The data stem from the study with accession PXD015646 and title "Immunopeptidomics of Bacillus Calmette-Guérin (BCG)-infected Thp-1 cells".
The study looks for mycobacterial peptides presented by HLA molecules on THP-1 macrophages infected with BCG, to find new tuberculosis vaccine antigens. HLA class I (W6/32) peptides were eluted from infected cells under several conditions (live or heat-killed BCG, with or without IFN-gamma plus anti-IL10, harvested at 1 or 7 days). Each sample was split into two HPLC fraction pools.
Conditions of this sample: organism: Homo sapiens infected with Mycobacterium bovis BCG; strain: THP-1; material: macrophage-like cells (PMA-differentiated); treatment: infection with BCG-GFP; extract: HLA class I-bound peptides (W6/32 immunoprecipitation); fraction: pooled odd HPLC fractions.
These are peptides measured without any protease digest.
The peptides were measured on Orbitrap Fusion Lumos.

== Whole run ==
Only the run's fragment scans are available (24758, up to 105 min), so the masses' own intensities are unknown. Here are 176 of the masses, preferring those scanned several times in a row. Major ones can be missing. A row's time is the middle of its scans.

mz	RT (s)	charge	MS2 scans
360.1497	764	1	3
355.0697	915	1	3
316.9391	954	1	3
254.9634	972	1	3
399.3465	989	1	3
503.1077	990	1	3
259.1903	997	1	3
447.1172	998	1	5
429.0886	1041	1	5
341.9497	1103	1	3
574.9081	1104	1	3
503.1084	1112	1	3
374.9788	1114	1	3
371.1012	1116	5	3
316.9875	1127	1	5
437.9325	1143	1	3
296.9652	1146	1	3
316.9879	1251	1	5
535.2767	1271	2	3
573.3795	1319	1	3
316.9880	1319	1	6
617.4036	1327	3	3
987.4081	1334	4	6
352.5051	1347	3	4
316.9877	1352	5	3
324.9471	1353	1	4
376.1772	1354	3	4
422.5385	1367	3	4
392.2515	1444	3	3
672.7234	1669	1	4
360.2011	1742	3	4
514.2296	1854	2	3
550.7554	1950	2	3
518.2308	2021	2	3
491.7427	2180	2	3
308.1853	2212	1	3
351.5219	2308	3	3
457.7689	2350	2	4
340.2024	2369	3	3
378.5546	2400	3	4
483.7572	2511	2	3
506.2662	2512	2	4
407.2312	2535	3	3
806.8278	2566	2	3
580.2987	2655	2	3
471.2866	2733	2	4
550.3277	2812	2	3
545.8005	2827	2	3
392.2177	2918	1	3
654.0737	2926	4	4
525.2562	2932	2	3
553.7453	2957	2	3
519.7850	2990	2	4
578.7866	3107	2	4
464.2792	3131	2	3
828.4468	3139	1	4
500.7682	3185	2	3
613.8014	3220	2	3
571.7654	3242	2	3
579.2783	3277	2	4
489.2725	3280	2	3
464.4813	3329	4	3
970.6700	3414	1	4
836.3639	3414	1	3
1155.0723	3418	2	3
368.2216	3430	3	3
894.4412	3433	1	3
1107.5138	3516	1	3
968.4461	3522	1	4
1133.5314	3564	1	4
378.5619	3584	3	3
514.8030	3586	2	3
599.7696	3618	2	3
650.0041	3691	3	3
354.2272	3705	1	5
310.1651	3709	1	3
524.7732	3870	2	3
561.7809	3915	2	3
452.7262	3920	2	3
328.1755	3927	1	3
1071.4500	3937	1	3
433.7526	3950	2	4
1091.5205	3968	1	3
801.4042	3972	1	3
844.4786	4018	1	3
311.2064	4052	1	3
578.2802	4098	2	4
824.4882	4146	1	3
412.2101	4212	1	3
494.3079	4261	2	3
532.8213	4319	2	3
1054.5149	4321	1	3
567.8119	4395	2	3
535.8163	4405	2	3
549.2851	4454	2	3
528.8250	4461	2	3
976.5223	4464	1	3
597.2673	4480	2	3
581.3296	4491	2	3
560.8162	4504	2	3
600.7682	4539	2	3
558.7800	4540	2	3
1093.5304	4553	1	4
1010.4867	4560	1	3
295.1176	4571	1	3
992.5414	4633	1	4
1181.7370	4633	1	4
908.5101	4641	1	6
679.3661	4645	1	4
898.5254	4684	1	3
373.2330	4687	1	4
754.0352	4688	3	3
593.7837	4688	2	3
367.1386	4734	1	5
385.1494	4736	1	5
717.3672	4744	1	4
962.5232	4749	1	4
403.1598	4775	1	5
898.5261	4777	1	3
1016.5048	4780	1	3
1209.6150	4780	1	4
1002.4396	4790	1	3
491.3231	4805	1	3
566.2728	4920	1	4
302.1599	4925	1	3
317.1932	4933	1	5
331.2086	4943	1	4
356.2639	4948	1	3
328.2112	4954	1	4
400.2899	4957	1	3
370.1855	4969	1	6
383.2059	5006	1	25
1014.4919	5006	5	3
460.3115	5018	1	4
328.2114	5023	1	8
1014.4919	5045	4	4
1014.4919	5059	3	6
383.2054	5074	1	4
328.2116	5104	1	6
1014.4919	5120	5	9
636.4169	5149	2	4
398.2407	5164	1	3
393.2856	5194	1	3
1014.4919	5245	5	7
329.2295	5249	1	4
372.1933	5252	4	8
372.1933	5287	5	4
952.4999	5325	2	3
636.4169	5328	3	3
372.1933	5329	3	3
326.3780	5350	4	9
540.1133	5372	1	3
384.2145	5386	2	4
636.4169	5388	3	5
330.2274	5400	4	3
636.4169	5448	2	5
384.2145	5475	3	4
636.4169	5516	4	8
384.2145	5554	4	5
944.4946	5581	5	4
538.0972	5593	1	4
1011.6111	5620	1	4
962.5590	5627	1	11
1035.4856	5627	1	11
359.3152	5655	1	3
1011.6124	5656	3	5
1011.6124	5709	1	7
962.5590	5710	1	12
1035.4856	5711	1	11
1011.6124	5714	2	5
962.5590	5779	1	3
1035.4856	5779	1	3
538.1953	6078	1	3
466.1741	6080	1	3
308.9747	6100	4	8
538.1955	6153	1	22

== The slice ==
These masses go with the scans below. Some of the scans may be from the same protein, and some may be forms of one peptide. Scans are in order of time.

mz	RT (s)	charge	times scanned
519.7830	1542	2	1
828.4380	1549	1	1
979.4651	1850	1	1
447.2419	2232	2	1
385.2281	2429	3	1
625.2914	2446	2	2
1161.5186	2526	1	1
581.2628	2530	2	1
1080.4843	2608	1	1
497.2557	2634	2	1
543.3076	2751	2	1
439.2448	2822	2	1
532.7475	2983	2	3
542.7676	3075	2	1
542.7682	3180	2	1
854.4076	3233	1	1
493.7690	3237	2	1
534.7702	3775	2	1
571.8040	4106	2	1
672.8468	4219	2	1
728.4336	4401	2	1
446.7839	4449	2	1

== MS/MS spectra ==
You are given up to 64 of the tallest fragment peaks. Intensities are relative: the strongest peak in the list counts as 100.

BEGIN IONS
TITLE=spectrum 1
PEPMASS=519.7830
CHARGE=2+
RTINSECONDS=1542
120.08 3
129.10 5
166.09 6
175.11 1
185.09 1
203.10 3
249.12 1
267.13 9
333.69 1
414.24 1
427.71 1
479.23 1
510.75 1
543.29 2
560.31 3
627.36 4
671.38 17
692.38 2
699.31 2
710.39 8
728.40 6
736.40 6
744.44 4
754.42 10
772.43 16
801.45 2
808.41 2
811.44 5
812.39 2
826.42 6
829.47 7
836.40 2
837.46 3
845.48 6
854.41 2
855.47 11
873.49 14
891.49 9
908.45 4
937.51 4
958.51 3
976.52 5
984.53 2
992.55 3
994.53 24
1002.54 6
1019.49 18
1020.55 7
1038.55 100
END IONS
Assigned peaks: y1+ (166.09) | y2+ (267.13) | y8+ (937.51) | b5+ (543.29) | b6+ (671.38) | b7+ (772.43) | b8+ (873.49) | y2-H2O+ (249.12) | b7-H2O+ (754.42) | b8-H2O+ (855.47) | a7+ (744.44) | a8+ (845.48) | parent+ (1038.55) | immonium F (120.08)
Putative peptide: TPRTSKTTF
Confidence: 0.99
Protein: Integrin alpha-X (ITGAX, P20702, Homo sapiens)

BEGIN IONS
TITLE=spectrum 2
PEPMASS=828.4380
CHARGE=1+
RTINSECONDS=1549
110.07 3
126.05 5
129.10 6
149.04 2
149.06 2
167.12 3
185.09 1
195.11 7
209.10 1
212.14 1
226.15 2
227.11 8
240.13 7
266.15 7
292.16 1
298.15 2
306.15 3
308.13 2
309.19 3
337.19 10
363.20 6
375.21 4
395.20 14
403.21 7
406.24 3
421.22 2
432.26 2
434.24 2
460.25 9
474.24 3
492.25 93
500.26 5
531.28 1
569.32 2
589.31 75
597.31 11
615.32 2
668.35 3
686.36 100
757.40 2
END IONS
Assigned peaks: y2+ (227.11) | y3+ (298.15) | y4+ (395.20) | y5+ (492.25) | y6+ (589.31) | y7+ (686.36) | y8+ (757.40) | b3+ (240.13) | b4+ (337.19) | b5+ (434.24) | y2-H2O+ (209.10) | a3+ (212.14) | a4+ (309.19) | a5+ (406.24) | int. PP-CO (167.12) | int. PP (195.11) | int. APP (266.15) | int. PPP (292.16) | int. PAH (306.15) | int. APPP (363.20) | int. PPAH (403.21) | int. PPPPA (460.25) | int. PPPAH (500.26) | int. PPPPAH (597.31) | immonium H (110.07)
Putative peptide: AAPPPPAHA
Confidence: 0.99
Protein: Cbp/p300-interacting transactivator 4 (CITED4, Q96RK1, Homo sapiens)

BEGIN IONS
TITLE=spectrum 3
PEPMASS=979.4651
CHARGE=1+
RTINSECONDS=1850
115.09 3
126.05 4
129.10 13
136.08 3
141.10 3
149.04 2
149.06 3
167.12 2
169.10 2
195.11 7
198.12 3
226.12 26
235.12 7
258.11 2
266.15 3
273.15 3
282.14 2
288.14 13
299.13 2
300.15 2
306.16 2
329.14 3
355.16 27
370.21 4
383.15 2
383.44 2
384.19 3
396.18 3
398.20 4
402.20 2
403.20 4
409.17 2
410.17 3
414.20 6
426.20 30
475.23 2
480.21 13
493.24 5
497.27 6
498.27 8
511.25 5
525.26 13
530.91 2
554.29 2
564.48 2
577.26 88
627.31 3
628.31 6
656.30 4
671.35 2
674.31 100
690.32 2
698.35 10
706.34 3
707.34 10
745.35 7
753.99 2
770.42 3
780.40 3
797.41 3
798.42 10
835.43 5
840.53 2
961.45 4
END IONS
Assigned peaks: y3+ (383.15) | y4+ (480.21) | y5+ (577.26) | y6+ (674.31) | y7+ (745.35) | b2+ (235.12) | b3+ (306.16) | b4+ (403.20) | y6-H2O+ (656.30) | parent-H2O+ (961.45) | int. PA-CO (141.10) | int. PP-CO (167.12) | int. PA (169.10) | int. PP (195.11) | int. PAP (266.15) | int. PPS (282.14) | int. PSN (299.13) | int. PPSN (396.18) | int. PPPSN (493.24) | immonium Y (136.08)
Putative peptide: HPAPPPSNY
Confidence: 0.99
Protein: Exosome complex exonuclease RRP44 (DIS3, Q9Y2L1, Homo sapiens)
Further peaks fit a co-eluting peptide: SGKPQEAVY, 1+, precursor 978.49. Ions: b3+ (273.15) | b4+ (370.21) | b6+ (627.31) | b7+ (698.35) | y6+ (706.34) | b8+ (797.41)

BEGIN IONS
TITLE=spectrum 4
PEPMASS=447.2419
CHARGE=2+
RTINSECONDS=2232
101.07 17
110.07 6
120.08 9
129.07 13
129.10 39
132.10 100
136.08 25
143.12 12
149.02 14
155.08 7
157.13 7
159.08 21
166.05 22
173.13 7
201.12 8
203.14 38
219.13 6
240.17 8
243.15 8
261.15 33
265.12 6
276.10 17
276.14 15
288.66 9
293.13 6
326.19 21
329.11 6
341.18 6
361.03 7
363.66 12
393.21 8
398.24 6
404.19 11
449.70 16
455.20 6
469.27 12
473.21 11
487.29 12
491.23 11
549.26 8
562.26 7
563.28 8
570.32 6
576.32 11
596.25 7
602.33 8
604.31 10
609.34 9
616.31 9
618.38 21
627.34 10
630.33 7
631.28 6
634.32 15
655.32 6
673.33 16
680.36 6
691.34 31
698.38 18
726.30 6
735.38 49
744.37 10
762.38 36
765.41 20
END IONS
Assigned peaks: y1+ (132.10) | y2+ (203.14) | y6+ (618.38) | y7+ (765.41) | b2+ (129.07) | b3+ (276.10) | b4+ (404.19) | b5+ (491.23) | b6+ (604.31) | b7+ (691.34) | b8+ (762.38) | b5-H2O+ (473.21) | b7-CH4SO+ (627.34) | b7-H2O+ (673.33) | b8-CH4SO+ (698.38) | b8-H2O+ (744.37) | a2+ (101.07) | a6+ (576.32)
Putative peptide: GAM(ox)KSLSAL
Confidence: 0.99
Protein: Probable E3 ubiquitin-protein ligase HERC1 (HERC1, Q15751, Homo sapiens)

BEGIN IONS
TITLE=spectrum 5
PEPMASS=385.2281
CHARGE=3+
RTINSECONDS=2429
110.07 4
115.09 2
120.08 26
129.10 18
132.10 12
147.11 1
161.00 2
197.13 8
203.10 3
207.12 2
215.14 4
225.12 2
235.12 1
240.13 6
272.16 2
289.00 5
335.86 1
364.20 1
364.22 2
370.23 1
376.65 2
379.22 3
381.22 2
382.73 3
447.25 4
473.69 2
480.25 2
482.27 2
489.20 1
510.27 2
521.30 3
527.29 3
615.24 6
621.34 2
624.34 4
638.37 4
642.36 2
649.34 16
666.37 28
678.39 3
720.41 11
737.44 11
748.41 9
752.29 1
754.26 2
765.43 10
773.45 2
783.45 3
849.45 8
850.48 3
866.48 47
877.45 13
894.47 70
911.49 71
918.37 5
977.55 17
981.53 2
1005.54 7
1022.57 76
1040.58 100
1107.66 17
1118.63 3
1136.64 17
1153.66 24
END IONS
Assigned peaks: y1+ (132.10) | y6+ (773.45) | b2+ (225.12) | b3+ (381.22) | b4+ (510.27) | b5+ (666.37) | b6+ (765.43) | b7+ (894.47) | b8+ (1022.57) | b3-NH3+ (364.20) | b5-NH3+ (649.34) | b6-NH3+ (748.41) | b7-NH3+ (877.45) | b8-NH3+ (1005.54) | a2+ (197.13) | a5+ (638.37) | a6+ (737.44) | a7+ (866.48) | parent-H2O+++ (379.22) | parent+ (1153.66)
Putative peptide: (pyro)-QLRERVEKL
Confidence: 0.99
Protein: Indoleamine 2,3-dioxygenase 1 (IDO1, P14902, Homo sapiens)

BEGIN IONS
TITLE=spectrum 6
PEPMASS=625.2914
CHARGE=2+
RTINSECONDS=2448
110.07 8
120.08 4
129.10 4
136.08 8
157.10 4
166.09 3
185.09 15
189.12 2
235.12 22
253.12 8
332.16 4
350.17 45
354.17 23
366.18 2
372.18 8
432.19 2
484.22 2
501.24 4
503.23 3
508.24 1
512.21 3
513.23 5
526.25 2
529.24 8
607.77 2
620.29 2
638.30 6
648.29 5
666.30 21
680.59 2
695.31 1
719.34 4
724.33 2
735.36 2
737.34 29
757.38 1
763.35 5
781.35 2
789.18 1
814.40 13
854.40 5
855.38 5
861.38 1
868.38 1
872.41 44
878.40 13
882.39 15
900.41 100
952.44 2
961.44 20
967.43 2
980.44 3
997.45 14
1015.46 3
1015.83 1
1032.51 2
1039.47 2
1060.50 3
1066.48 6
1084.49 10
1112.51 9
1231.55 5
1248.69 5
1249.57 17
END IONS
Assigned peaks: y1+ (166.09) | y2+ (253.12) | y3+ (350.17) | y4+ (513.23) | y6+ (724.33) | y7+ (781.35) | y8+ (878.40) | y9+ (1015.46) | y10+ (1112.51) | b2+ (235.12) | b3+ (372.18) | b5+ (526.25) | b7+ (737.34) | b8+ (900.41) | b10+ (1084.49) | y3-H2O+ (332.16) | y8-NH3+ (861.38) | b3-H2O+ (354.17) | b7-H2O+ (719.34) | b8-H2O+ (882.39) | b9-NH3+ (980.44) | b10-H2O+ (1066.48) | a8+ (872.41) | parent+ (1249.57) | int. PS-CO (157.10) | int. PS (185.09) | int. PGPN (366.18) | int. GPNY (432.19) | int. PGPNY (529.24) | immonium H (110.07) | immonium F (120.08) | immonium Y (136.08)
Putative peptide: HPHPGPNYPSF
Confidence: 0.99
Protein: Krueppel-like factor 4 (KLF4, O43474, Homo sapiens)

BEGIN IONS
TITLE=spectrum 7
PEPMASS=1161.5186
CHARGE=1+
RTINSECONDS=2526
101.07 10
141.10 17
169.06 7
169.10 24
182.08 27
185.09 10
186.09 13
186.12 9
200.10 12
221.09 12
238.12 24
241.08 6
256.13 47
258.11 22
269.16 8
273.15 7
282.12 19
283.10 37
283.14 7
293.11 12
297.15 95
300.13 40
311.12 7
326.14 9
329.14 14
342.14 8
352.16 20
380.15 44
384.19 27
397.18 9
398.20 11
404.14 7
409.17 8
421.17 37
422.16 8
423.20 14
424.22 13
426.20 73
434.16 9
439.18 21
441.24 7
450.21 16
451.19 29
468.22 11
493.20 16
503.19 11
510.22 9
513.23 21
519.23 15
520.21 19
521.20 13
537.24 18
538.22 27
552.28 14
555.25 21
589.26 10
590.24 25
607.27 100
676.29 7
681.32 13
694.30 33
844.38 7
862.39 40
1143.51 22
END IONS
Assigned peaks: y1+ (182.08) | y2+ (311.12) | y3+ (439.18) | y5+ (607.27) | y6+ (694.30) | y8+ (862.39) | b2+ (186.09) | b3+ (300.13) | b4+ (397.18) | b5+ (468.22) | b6+ (555.25) | y2-H2O+ (293.11) | y3-H2O+ (421.17) | y5-H2O+ (589.26) | y5-NH3+ (590.24) | y6-H2O+ (676.29) | y8-H2O+ (844.38) | b5-H2O+ (450.21) | b5-NH3+ (451.19) | b6-H2O+ (537.24) | b6-NH3+ (538.22) | a1+ (101.07) | parent-H2O+ (1143.51) | int. PAS-H2O (238.12) | int. PAS (256.13) | int. NPA (283.14) | int. PAQ (297.15) | int. AQE (329.14) | int. SPAQ (384.19) | int. PASPA (424.22) | int. PAQE (426.20) | int. PASPAQ (552.28)
Putative peptide: QGNPASPAQEY
Confidence: 0.99
Protein: Proline-serine-threonine phosphatase-interacting protein 1 (PSTPIP1, O43586, Homo sapiens)

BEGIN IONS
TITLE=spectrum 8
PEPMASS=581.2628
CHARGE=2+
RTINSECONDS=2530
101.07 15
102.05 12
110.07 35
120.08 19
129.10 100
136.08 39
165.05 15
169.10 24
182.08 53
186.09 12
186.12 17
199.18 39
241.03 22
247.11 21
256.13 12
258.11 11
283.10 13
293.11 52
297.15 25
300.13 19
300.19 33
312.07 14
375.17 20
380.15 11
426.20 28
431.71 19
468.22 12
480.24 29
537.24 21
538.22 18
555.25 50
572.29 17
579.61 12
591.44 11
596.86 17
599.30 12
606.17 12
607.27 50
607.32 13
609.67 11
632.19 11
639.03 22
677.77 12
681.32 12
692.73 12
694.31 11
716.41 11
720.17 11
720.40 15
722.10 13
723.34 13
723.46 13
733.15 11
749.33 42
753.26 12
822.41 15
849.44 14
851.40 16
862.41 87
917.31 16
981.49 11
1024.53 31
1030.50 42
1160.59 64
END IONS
The same neutral mass as scan 7, at another charge and at about the same time. Shared peaks include scan 7's b2+, b3+, b5+, b6+, y1+, y5+ and y6+.
Assigned peaks: y1+ (182.08) | y5+ (607.27) | y6+ (694.31) | b2+ (186.09) | b3+ (300.13) | b5+ (468.22) | b6+ (555.25) | b8+ (723.34) | b9+ (851.40) | y2-H2O+ (293.11) | b3-NH3+ (283.10) | b4-NH3+ (380.15) | b6-H2O+ (537.24) | b6-NH3+ (538.22) | a1+ (101.07) | int. PAS (256.13) | int. PAQ (297.15) | int. PAQE (426.20) | immonium E (102.05) | immonium Y (136.08)
Putative peptide: QGNPASPAQEY
Confidence: 0.99
Protein: Proline-serine-threonine phosphatase-interacting protein 1 (PSTPIP1, O43586, Homo sapiens)

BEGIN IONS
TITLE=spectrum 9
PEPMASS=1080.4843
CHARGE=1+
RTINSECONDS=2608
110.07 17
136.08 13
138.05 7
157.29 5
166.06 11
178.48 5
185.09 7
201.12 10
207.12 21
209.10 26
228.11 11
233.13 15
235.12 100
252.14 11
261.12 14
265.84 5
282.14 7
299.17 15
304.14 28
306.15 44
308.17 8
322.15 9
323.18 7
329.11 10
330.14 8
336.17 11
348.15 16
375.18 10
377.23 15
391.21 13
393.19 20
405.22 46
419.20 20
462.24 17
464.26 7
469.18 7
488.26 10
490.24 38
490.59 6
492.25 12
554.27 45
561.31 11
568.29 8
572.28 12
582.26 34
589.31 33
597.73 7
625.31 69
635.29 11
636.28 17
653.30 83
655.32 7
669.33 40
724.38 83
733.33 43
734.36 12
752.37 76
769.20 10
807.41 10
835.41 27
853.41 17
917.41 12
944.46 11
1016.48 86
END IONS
Assigned peaks: y2+ (329.11) | y5+ (636.28) | y6+ (733.33) | y8+ (917.41) | b2+ (261.12) | b3+ (348.15) | b5+ (582.26) | b6+ (653.30) | b7+ (752.37) | y5-CH4SO+ (572.28) | y6-CH4SO+ (669.33) | y8-CH4SO+ (853.41) | b6-H2O+ (635.29) | b7-H2O+ (734.36) | b8-CH4SO+ (835.41) | a2+ (233.13) | a5+ (554.27) | a6+ (625.31) | a7+ (724.38) | parent-CH4SO+ (1016.48) | int. PSP (282.14) | int. SPH-H2O (304.14) | int. PHA (306.15) | int. HAV (308.17) | int. SPH (322.15) | int. SPHA (393.19) | int. PHAV (405.22) | int. PSPH (419.20) | int. PSPHA (490.24) | int. PSPHAV (589.31) | immonium H (110.07) | immonium Y (136.08)
Putative peptide: YPSPHAVM(ox)Y
Confidence: 0.99
Protein: Serum response factor (SRF, P11831, Homo sapiens)

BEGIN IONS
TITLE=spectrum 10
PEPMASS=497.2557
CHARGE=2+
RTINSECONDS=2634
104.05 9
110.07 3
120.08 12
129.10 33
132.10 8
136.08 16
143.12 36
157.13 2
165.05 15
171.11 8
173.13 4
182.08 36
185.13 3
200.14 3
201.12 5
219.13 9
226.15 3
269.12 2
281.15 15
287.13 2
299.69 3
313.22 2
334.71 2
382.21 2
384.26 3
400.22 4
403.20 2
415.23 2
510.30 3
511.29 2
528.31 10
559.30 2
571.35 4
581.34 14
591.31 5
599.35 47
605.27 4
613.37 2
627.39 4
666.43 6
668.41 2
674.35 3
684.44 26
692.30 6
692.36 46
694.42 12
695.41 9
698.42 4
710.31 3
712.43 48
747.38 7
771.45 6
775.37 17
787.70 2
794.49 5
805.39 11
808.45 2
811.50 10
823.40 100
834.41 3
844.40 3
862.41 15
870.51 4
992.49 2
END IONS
Assigned peaks: y1+ (132.10) | y2+ (219.13) | y5+ (591.31) | y6+ (692.36) | y7+ (823.40) | b2+ (171.11) | b4+ (403.20) | b5+ (559.30) | b7+ (775.37) | b8+ (862.41) | y2-H2O+ (201.12) | y6-H2O+ (674.35) | y7-H2O+ (805.39) | b8-H2O+ (844.40) | a2+ (143.12) | a7+ (747.38) | a8+ (834.41) | immonium M (104.05)
Putative peptide: GLMTRSESL
Confidence: 0.99
Protein: Probable E3 ubiquitin-protein ligase HERC1 (HERC1, Q15751, Homo sapiens)

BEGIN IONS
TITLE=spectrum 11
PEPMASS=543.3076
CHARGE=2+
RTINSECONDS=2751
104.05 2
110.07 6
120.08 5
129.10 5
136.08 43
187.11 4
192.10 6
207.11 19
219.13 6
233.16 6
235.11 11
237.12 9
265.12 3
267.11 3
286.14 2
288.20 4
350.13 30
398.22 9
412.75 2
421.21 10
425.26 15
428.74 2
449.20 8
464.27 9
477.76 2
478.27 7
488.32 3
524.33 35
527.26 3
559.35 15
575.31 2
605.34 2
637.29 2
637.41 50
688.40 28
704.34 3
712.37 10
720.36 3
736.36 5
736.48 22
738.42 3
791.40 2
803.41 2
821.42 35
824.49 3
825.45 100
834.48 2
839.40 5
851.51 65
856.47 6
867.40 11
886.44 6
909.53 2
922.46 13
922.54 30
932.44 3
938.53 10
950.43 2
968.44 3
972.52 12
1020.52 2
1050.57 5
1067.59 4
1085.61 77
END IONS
Assigned peaks: y2+ (288.20) | y3+ (425.26) | y4+ (524.33) | y5+ (637.41) | y6+ (736.48) | y7+ (851.51) | y8+ (922.54) | b2+ (235.11) | b3+ (350.13) | b4+ (449.20) | b8++ (477.76) | y7-NH3+ (834.48) | a2+ (207.11) | a4+ (421.21) | parent+ (1085.61) | int. ADV (286.14) | immonium H (110.07) | immonium Y (136.08)
Putative peptide: YADVIVHRL
Confidence: 0.99
Protein: Exosome complex exonuclease RRP44 (DIS3, Q9Y2L1, Homo sapiens)

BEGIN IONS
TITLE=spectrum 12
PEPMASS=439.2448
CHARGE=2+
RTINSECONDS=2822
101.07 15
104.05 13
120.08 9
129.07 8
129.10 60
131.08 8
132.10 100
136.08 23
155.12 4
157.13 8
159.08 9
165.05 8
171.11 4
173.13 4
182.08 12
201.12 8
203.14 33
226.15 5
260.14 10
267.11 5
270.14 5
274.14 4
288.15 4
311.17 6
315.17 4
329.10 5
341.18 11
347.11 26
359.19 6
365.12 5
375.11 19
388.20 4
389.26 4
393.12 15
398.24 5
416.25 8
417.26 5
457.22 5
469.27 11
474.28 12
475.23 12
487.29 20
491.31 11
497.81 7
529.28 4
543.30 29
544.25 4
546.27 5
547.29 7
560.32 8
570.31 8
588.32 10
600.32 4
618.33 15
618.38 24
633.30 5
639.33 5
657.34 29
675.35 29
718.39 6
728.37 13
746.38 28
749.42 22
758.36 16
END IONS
Relative to scan 4, this peptide measures about 15.99 Da lighter. The peaks in common include that scan's b2+, y1+, y2+ and y6+. Shifted by that mass: scan 4's b4+ to 388.20, b5+ to 475.23, b6+ to 588.32, b7+ to 675.35, b8+ to 746.38.
Assigned peaks: y1+ (132.10) | y2+ (203.14) | y6+ (618.38) | y7+ (749.42) | b2+ (129.07) | b4+ (388.20) | b5+ (475.23) | b6+ (588.32) | b7+ (675.35) | b8+ (746.38) | b5-H2O+ (457.22) | b6-H2O+ (570.31) | b7-H2O+ (657.34) | b8-H2O+ (728.37) | a2+ (101.07) | a6+ (560.32) | a8+ (718.39) | int. SA-CO (131.08) | int. SA (159.08) | int. SL-CO (173.13) | int. SL (201.12) | int. MK (260.14) | int. SLS-H2O (270.14) | int. SLS (288.15) | int. SLSA (359.19) | int. KSLS (416.25) | immonium M (104.05)
Putative peptide: GAMKSLSAL
Confidence: 0.99
Protein: Probable E3 ubiquitin-protein ligase HERC1 (HERC1, Q15751, Homo sapiens)

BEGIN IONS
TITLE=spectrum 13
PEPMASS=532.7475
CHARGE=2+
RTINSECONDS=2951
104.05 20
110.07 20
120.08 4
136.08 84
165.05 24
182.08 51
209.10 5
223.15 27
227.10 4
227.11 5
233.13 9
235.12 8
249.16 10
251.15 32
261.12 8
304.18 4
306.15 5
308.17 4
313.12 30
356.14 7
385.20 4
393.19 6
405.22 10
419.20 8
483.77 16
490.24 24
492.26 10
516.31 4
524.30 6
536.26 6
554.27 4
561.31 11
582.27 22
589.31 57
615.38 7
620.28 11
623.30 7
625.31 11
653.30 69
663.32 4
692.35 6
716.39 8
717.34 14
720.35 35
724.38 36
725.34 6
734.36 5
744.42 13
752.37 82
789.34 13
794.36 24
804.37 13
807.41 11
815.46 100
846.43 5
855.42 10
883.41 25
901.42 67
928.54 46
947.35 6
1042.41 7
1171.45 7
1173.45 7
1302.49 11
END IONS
Against scan 9, the neutral mass is about 16.00 Da lighter. Shared peaks include scan 9's b2+, b5+, b6+ and b7+. Shifted by that mass: that scan's y2+ to 313.12, y5+ to 620.28, y6+ to 717.34, y8+ to 901.42.
Assigned peaks: y1+ (182.08) | y2+ (313.12) | y5+ (620.28) | y6+ (717.34) | y7+ (804.37) | y8+ (901.42) | b2+ (261.12) | b5+ (582.27) | b6+ (653.30) | b7+ (752.37) | b8+ (883.41) | b7-H2O+ (734.36) | a2+ (233.13) | a5+ (554.27) | a6+ (625.31) | a7+ (724.38) | a8+ (855.42) | int. HA (209.10) | int. PH (235.12) | int. PHA (306.15) | int. HAV (308.17) | int. SPHA (393.19) | int. PHAV (405.22) | int. PSPH (419.20) | int. PSPHA (490.24) | int. PHAVM (536.26) | int. PSPHAV (589.31) | immonium M (104.05) | immonium H (110.07) | immonium Y (136.08)
Putative peptide: YPSPHAVMY
Confidence: 0.99
Protein: Serum response factor (SRF, P11831, Homo sapiens)

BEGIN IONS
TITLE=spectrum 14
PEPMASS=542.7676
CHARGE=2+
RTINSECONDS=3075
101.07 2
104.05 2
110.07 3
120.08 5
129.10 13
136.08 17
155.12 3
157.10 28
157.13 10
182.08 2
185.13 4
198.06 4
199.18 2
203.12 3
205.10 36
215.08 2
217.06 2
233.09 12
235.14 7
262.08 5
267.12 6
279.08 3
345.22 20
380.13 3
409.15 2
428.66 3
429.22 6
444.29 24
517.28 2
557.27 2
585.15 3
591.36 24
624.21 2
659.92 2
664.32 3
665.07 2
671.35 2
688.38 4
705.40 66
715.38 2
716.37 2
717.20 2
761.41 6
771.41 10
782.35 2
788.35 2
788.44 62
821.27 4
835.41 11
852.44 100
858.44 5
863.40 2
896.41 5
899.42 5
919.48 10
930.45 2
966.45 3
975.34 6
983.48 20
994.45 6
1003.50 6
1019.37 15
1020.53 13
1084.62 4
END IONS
Assigned peaks: y3+ (345.22) | y4+ (444.29) | y5+ (591.36) | y6+ (705.40) | y7+ (852.44) | y8+ (983.48) | b2+ (233.09) | b3+ (380.13) | b7+ (896.41) | y6-NH3+ (688.38) | y7-CH4SO+ (788.44) | y7-NH3+ (835.41) | y8-CH4SO+ (919.48) | y8-NH3+ (966.45) | b2-H2O+ (215.08) | b5-NH3+ (624.21) | a2+ (205.10) | int. M(ox)N (262.08) | int. MM(ox) (279.08) | int. M(ox)NF (409.15) | int. NFVR (517.28) | immonium M (104.05) | immonium F (120.08)
Putative peptide: TMM(ox)NFVRAV
Confidence: 0.99
Protein: Integrin alpha-X (ITGAX, P20702, Homo sapiens)

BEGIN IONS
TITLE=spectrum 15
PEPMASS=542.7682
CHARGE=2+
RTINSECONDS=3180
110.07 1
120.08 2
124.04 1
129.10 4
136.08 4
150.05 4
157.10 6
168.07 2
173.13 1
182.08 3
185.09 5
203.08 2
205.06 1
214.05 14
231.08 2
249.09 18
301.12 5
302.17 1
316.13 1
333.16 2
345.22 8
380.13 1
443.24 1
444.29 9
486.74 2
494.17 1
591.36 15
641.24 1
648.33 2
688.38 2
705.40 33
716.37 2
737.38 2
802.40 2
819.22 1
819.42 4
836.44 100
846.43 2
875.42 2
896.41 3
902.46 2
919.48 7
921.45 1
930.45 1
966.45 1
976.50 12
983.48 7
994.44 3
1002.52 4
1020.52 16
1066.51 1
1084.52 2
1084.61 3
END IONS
The same precursor as scan 14, but 2 min later. A modification may sit on another residue here, which would move the fragments between the two sites. Shared peaks include that scan's b3+, b7+, y3+, y4+, y5+, y6+ and y8+.
Assigned peaks: y3+ (345.22) | y4+ (444.29) | y5+ (591.36) | y6+ (705.40) | y7+ (836.44) | y8+ (983.48) | b2+ (249.09) | b3+ (380.13) | b4+ (494.17) | b5+ (641.24) | b7+ (896.41) | y6-NH3+ (688.38) | y7-NH3+ (819.42) | y8-CH4SO+ (919.48) | y8-NH3+ (966.45) | b2-CH4SO+ (185.09) | b2-H2O+ (231.08) | b3-CH4SO+ (316.13) | parent+ (1084.52) | immonium F (120.08)
Putative peptide: TM(ox)MNFVRAV
Confidence: 0.99
Protein: Integrin alpha-X (ITGAX, P20702, Homo sapiens)

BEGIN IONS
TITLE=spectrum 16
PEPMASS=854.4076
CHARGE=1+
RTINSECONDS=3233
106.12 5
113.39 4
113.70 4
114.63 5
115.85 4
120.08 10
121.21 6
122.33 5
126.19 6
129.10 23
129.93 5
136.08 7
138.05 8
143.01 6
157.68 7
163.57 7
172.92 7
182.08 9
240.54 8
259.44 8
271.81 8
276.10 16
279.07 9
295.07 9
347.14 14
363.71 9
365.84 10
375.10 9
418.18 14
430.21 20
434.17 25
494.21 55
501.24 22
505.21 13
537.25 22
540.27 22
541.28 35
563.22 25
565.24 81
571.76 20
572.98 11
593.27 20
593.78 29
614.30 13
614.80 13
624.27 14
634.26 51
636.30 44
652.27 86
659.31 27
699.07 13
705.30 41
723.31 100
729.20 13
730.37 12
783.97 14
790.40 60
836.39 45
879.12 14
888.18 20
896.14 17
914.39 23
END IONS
Assigned peaks: y7+ (636.30) | b5+ (494.21) | b6+ (565.24) | b7+ (652.27) | b8+ (723.31) | b5-CH4SO+ (430.21) | b6-CH4SO+ (501.24) | b7-H2O+ (634.26) | b8-CH4SO+ (659.31) | b8-H2O+ (705.30) | a6+ (537.25) | parent-CH4SO+ (790.40) | parent-H2O+ (836.39) | int. AGM(ox) (276.10) | int. AAGM(ox) (347.14) | immonium F (120.08)
Putative peptide: FAAGM(ox)ASAL
Confidence: 0.99
Protein: Vasodilator-stimulated phosphoprotein (VASP, P50552, Homo sapiens)

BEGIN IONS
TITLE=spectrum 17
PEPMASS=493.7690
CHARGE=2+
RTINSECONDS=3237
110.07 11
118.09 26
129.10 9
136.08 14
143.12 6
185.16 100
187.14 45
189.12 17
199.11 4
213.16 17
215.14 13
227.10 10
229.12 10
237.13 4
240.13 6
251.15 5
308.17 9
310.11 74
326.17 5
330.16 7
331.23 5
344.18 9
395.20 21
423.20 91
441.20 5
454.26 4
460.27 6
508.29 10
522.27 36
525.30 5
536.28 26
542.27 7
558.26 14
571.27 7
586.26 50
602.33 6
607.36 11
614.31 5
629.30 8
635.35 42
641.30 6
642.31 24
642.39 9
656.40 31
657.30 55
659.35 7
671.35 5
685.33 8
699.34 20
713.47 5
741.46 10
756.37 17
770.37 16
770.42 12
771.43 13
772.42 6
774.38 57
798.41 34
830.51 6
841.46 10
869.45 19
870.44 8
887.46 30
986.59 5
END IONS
Assigned peaks: y1+ (118.09) | y2+ (189.12) | y5+ (602.33) | y6+ (659.35) | y7+ (774.38) | y8+ (887.46) | b2+ (213.16) | b5+ (522.27) | b6+ (635.35) | b7+ (798.41) | b8+ (869.45) | y7-H2O+ (756.37) | a2+ (185.16) | a6+ (607.36) | a7+ (770.42) | a8+ (841.46) | int. GHI (308.17) | int. DGH (310.11) | int. IDGH (423.20) | immonium H (110.07) | immonium Y (136.08)
Putative peptide: VIDGHIYAV
Confidence: 0.99
Protein: Kelch-like ECH-associated protein 1 (KEAP1, Q14145, Homo sapiens)

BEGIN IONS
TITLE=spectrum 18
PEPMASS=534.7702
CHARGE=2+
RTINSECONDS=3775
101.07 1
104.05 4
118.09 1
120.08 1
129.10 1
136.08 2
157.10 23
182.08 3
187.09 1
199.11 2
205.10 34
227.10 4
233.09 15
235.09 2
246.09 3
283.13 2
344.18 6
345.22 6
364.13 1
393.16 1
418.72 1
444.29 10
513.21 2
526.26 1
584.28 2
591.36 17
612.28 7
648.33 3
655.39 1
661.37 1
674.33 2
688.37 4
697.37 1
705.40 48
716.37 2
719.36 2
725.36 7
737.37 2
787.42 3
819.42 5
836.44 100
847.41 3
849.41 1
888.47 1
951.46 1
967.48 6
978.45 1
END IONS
Against scan 14, the neutral mass is about 15.99 Da lighter. Recurring here: that scan's b2+, y3+, y4+, y5+ and y6+. Moved by the same mass: that scan's b3+ to 364.13, y7+ to 836.44, y8+ to 967.48.
Assigned peaks: y1+ (118.09) | y3+ (345.22) | y4+ (444.29) | y5+ (591.36) | y6+ (705.40) | y7+ (836.44) | y7++ (418.72) | y8+ (967.48) | b2+ (233.09) | b3+ (364.13) | b8+ (951.46) | y6-NH3+ (688.37) | y7-NH3+ (819.42) | a2+ (205.10) | int. MN (246.09) | int. MNF (393.16) | immonium M (104.05) | immonium F (120.08)
Putative peptide: TMMNFVRAV
Confidence: 0.99
Protein: Integrin alpha-X (ITGAX, P20702, Homo sapiens)

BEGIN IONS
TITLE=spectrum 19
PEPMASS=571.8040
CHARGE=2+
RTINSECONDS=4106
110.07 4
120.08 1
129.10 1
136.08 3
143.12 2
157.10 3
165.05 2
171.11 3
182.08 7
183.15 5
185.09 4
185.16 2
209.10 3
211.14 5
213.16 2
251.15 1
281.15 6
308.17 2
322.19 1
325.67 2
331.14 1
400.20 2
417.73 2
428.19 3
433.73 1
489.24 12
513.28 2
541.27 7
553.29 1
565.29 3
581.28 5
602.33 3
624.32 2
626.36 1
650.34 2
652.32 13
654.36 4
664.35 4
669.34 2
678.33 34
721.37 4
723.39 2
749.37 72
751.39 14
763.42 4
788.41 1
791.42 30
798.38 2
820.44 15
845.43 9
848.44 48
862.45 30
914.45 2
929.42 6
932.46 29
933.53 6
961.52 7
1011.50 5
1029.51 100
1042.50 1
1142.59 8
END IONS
Assigned peaks: y1+ (182.08) | y2+ (281.15) | y4+ (489.24) | y5+ (602.33) | y6+ (788.41) | y7+ (845.43) | y8+ (932.46) | y9+ (1029.51) | b2+ (211.14) | b5+ (541.27) | b6+ (654.36) | b7+ (791.42) | b8+ (862.45) | b9+ (961.52) | y8-H2O+ (914.45) | y9-H2O+ (1011.50) | a2+ (183.15) | a5+ (513.28) | a6+ (626.36) | a7+ (763.42) | a9+ (933.53) | parent+ (1142.59) | int. AV-CO (143.12) | int. PS-CO (157.10) | int. AV (171.11) | int. PS (185.09) | int. HA (209.10) | int. IH (251.15) | int. HAV (308.17) | int. IHA (322.19) | int. SGW (331.14) | int. PSGW (428.19) | int. PSGWIH (678.33) | immonium H (110.07) | immonium Y (136.08)
Putative peptide: IPSGWIHAVY
Confidence: 0.99
Protein: Lysine-specific demethylase 2A (KDM2A, Q9Y2K7, Homo sapiens) (or a close relative)

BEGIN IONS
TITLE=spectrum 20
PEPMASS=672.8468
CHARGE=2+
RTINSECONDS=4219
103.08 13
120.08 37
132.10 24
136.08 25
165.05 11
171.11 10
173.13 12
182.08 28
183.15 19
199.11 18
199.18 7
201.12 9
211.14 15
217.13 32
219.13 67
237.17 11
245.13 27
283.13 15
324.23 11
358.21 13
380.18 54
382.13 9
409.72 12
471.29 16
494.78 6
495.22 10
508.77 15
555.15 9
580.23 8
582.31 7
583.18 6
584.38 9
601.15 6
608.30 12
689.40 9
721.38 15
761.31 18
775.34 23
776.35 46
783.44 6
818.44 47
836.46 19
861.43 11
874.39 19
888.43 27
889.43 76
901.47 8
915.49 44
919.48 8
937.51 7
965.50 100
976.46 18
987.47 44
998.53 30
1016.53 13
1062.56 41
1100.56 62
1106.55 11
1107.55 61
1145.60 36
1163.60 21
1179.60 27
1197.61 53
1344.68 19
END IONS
Assigned peaks: y1+ (182.08) | y2+ (283.13) | y3+ (380.18) | y6+ (761.31) | y7+ (874.39) | y8+ (987.47) | y9+ (1100.56) | y10+ (1197.61) | b2+ (245.13) | b3+ (358.21) | b4+ (471.29) | b5+ (584.38) | b7+ (836.46) | b8+ (965.50) | b9+ (1062.56) | b10+ (1163.60) | b10++ (582.31) | y10-H2O+ (1179.60) | b10-H2O+ (1145.60) | a2+ (217.13) | a8+ (937.51) | parent+ (1344.68) | int. PT-CO (171.11) | int. PI-CO (183.15) | int. PT (199.11) | int. PI (211.14) | int. PII (324.23) | int. HDE (382.13) | int. IHDE (495.22) | int. PIIIHD (689.40) | immonium F (120.08) | immonium Y (136.08)
Putative peptide: FPIIIHDEPTY
Confidence: 0.99
Protein: Inactive tyrosine-protein kinase PEAK1 (PEAK1, Q9H792, Homo sapiens)

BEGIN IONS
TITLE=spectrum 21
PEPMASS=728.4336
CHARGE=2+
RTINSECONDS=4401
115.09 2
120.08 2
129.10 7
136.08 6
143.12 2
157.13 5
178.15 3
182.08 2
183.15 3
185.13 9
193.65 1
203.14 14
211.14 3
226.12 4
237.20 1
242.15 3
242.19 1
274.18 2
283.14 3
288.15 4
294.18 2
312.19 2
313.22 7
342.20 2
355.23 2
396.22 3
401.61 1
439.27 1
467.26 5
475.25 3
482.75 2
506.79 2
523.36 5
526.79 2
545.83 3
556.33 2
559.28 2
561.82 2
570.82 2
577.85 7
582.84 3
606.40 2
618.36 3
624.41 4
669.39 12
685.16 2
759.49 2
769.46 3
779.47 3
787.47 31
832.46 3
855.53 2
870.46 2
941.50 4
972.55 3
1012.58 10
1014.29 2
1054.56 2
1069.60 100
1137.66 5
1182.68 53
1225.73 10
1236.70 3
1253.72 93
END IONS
Assigned peaks: y2+ (203.14) | y3+ (274.18) | y7+ (669.39) | y8+ (832.46) | b2+ (242.19) | b3+ (313.22) | b5+ (523.36) | b6+ (624.41) | b7+ (787.47) | b9+ (1012.58) | b9++ (506.79) | b10+ (1069.60) | b11+ (1182.68) | b12+ (1253.72) | y2-H2O+ (185.13) | b6-H2O+ (606.40) | b7-H2O+ (769.46) | b10-NH3++ (526.79) | b11-H2O++ (582.84) | b12-NH3+ (1236.70) | b12-H2O++ (618.36) | a12+ (1225.73) | int. PI-CO (183.15) | int. PI (211.14) | int. PQ (226.12) | int. GLA (242.15) | int. PQG (283.14) | int. PIT-H2O (294.18) | int. PIT (312.19) | int. GLAL (355.23) | int. PQGL (396.22) | int. PQGLA (467.26) | int. PITY (475.25) | immonium Y (136.08)
Putative peptide: KLAPITYPQGLALA
Confidence: 0.99
Protein: Ras-related C3 botulinum toxin substrate 2 (RAC2, P15153, Homo sapiens)

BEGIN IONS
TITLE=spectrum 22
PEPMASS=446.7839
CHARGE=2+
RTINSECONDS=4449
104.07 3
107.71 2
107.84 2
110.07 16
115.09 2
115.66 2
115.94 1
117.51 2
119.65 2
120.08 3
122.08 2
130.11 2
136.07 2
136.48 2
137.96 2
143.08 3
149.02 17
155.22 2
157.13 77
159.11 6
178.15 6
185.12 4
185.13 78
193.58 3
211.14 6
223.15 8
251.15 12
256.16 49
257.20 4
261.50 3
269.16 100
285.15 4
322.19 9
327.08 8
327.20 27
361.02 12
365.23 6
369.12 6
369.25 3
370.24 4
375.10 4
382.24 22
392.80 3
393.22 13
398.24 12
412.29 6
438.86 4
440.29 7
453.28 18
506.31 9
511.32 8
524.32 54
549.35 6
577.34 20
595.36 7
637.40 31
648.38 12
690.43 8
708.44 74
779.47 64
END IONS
Assigned peaks: y5+ (524.32) | y6+ (637.40) | y7+ (708.44) | y8+ (779.47) | b2+ (185.13) | b3+ (256.16) | b4+ (369.25) | b5+ (506.31) | b6+ (577.34) | b7+ (648.38) | a2+ (157.13) | a6+ (549.35) | int. AA-CO (115.09) | int. AA (143.08) | int. LH-CO (223.15) | int. LH (251.15) | int. ALH (322.19) | int. AALH (393.22) | immonium H (110.07)
Putative peptide: LAALHAALL
Confidence: 0.70
Other contenders: LAALLHAIA [0.20]; IAAIIGVHV [0.10]
Protein: Oxidoreductase (DQP57_14980, A0A329LQI9, Mycobacterium colombiense), if the peptide is right

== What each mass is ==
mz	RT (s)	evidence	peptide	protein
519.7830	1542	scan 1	TPRTSKTTF	ITGAX
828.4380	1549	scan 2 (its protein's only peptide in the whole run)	AAPPPPAHA	CITED4 (rests on one peptide)
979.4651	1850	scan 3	HPAPPPSNY	DIS3
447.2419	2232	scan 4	GAM(ox)KSLSAL	HERC1
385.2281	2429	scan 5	(pyro)-QLRERVEKL	IDO1
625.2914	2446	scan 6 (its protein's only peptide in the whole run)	HPHPGPNYPSF	KLF4 (rests on one peptide)
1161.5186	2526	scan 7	QGNPASPAQEY	PSTPIP1
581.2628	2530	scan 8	QGNPASPAQEY	PSTPIP1
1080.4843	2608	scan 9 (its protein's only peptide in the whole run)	YPSPHAVM(ox)Y	SRF (rests on one peptide)
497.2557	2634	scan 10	GLMTRSESL	HERC1
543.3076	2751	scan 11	YADVIVHRL	DIS3
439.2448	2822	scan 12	GAMKSLSAL	HERC1
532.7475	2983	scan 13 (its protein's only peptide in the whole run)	YPSPHAVMY	SRF (rests on one peptide)
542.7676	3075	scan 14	TMM(ox)NFVRAV	ITGAX
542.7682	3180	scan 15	TM(ox)MNFVRAV	ITGAX
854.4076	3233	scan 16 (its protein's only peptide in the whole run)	FAAGM(ox)ASAL	VASP (rests on one peptide)
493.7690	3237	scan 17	VIDGHIYAV	KEAP1
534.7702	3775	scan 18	TMMNFVRAV	ITGAX
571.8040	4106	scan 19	IPSGWIHAVY	KDM2A (or a close relative)
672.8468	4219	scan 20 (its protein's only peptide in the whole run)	FPIIIHDEPTY	PEAK1 (rests on one peptide)
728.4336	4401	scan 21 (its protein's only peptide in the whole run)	KLAPITYPQGLALA	RAC2 (rests on one peptide)
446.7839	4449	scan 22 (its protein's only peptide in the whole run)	LAALHAALL (uncertain)	Oxidoreductase (A0A329LQI9), if the peptide is right (rests on one peptide)

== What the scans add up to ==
- Scans 1, 14, 15 and 18: 2 peptides of Integrin alpha-X (ITGAX, P20702, Homo sapiens). These scans cover residues 169-177 and 906-914 of its 1163 residues.
- Scans 3 and 11: 2 peptides of Exosome complex exonuclease RRP44 (DIS3, Q9Y2L1, Homo sapiens). These scans cover residues 691-699 and 782-790 of its 958 residues.
- Scans 4, 10 and 12: 2 peptides of Probable E3 ubiquitin-protein ligase HERC1 (HERC1, Q15751, Homo sapiens). These scans cover residues 1484-1492 and 2514-2522 of its 4861 residues.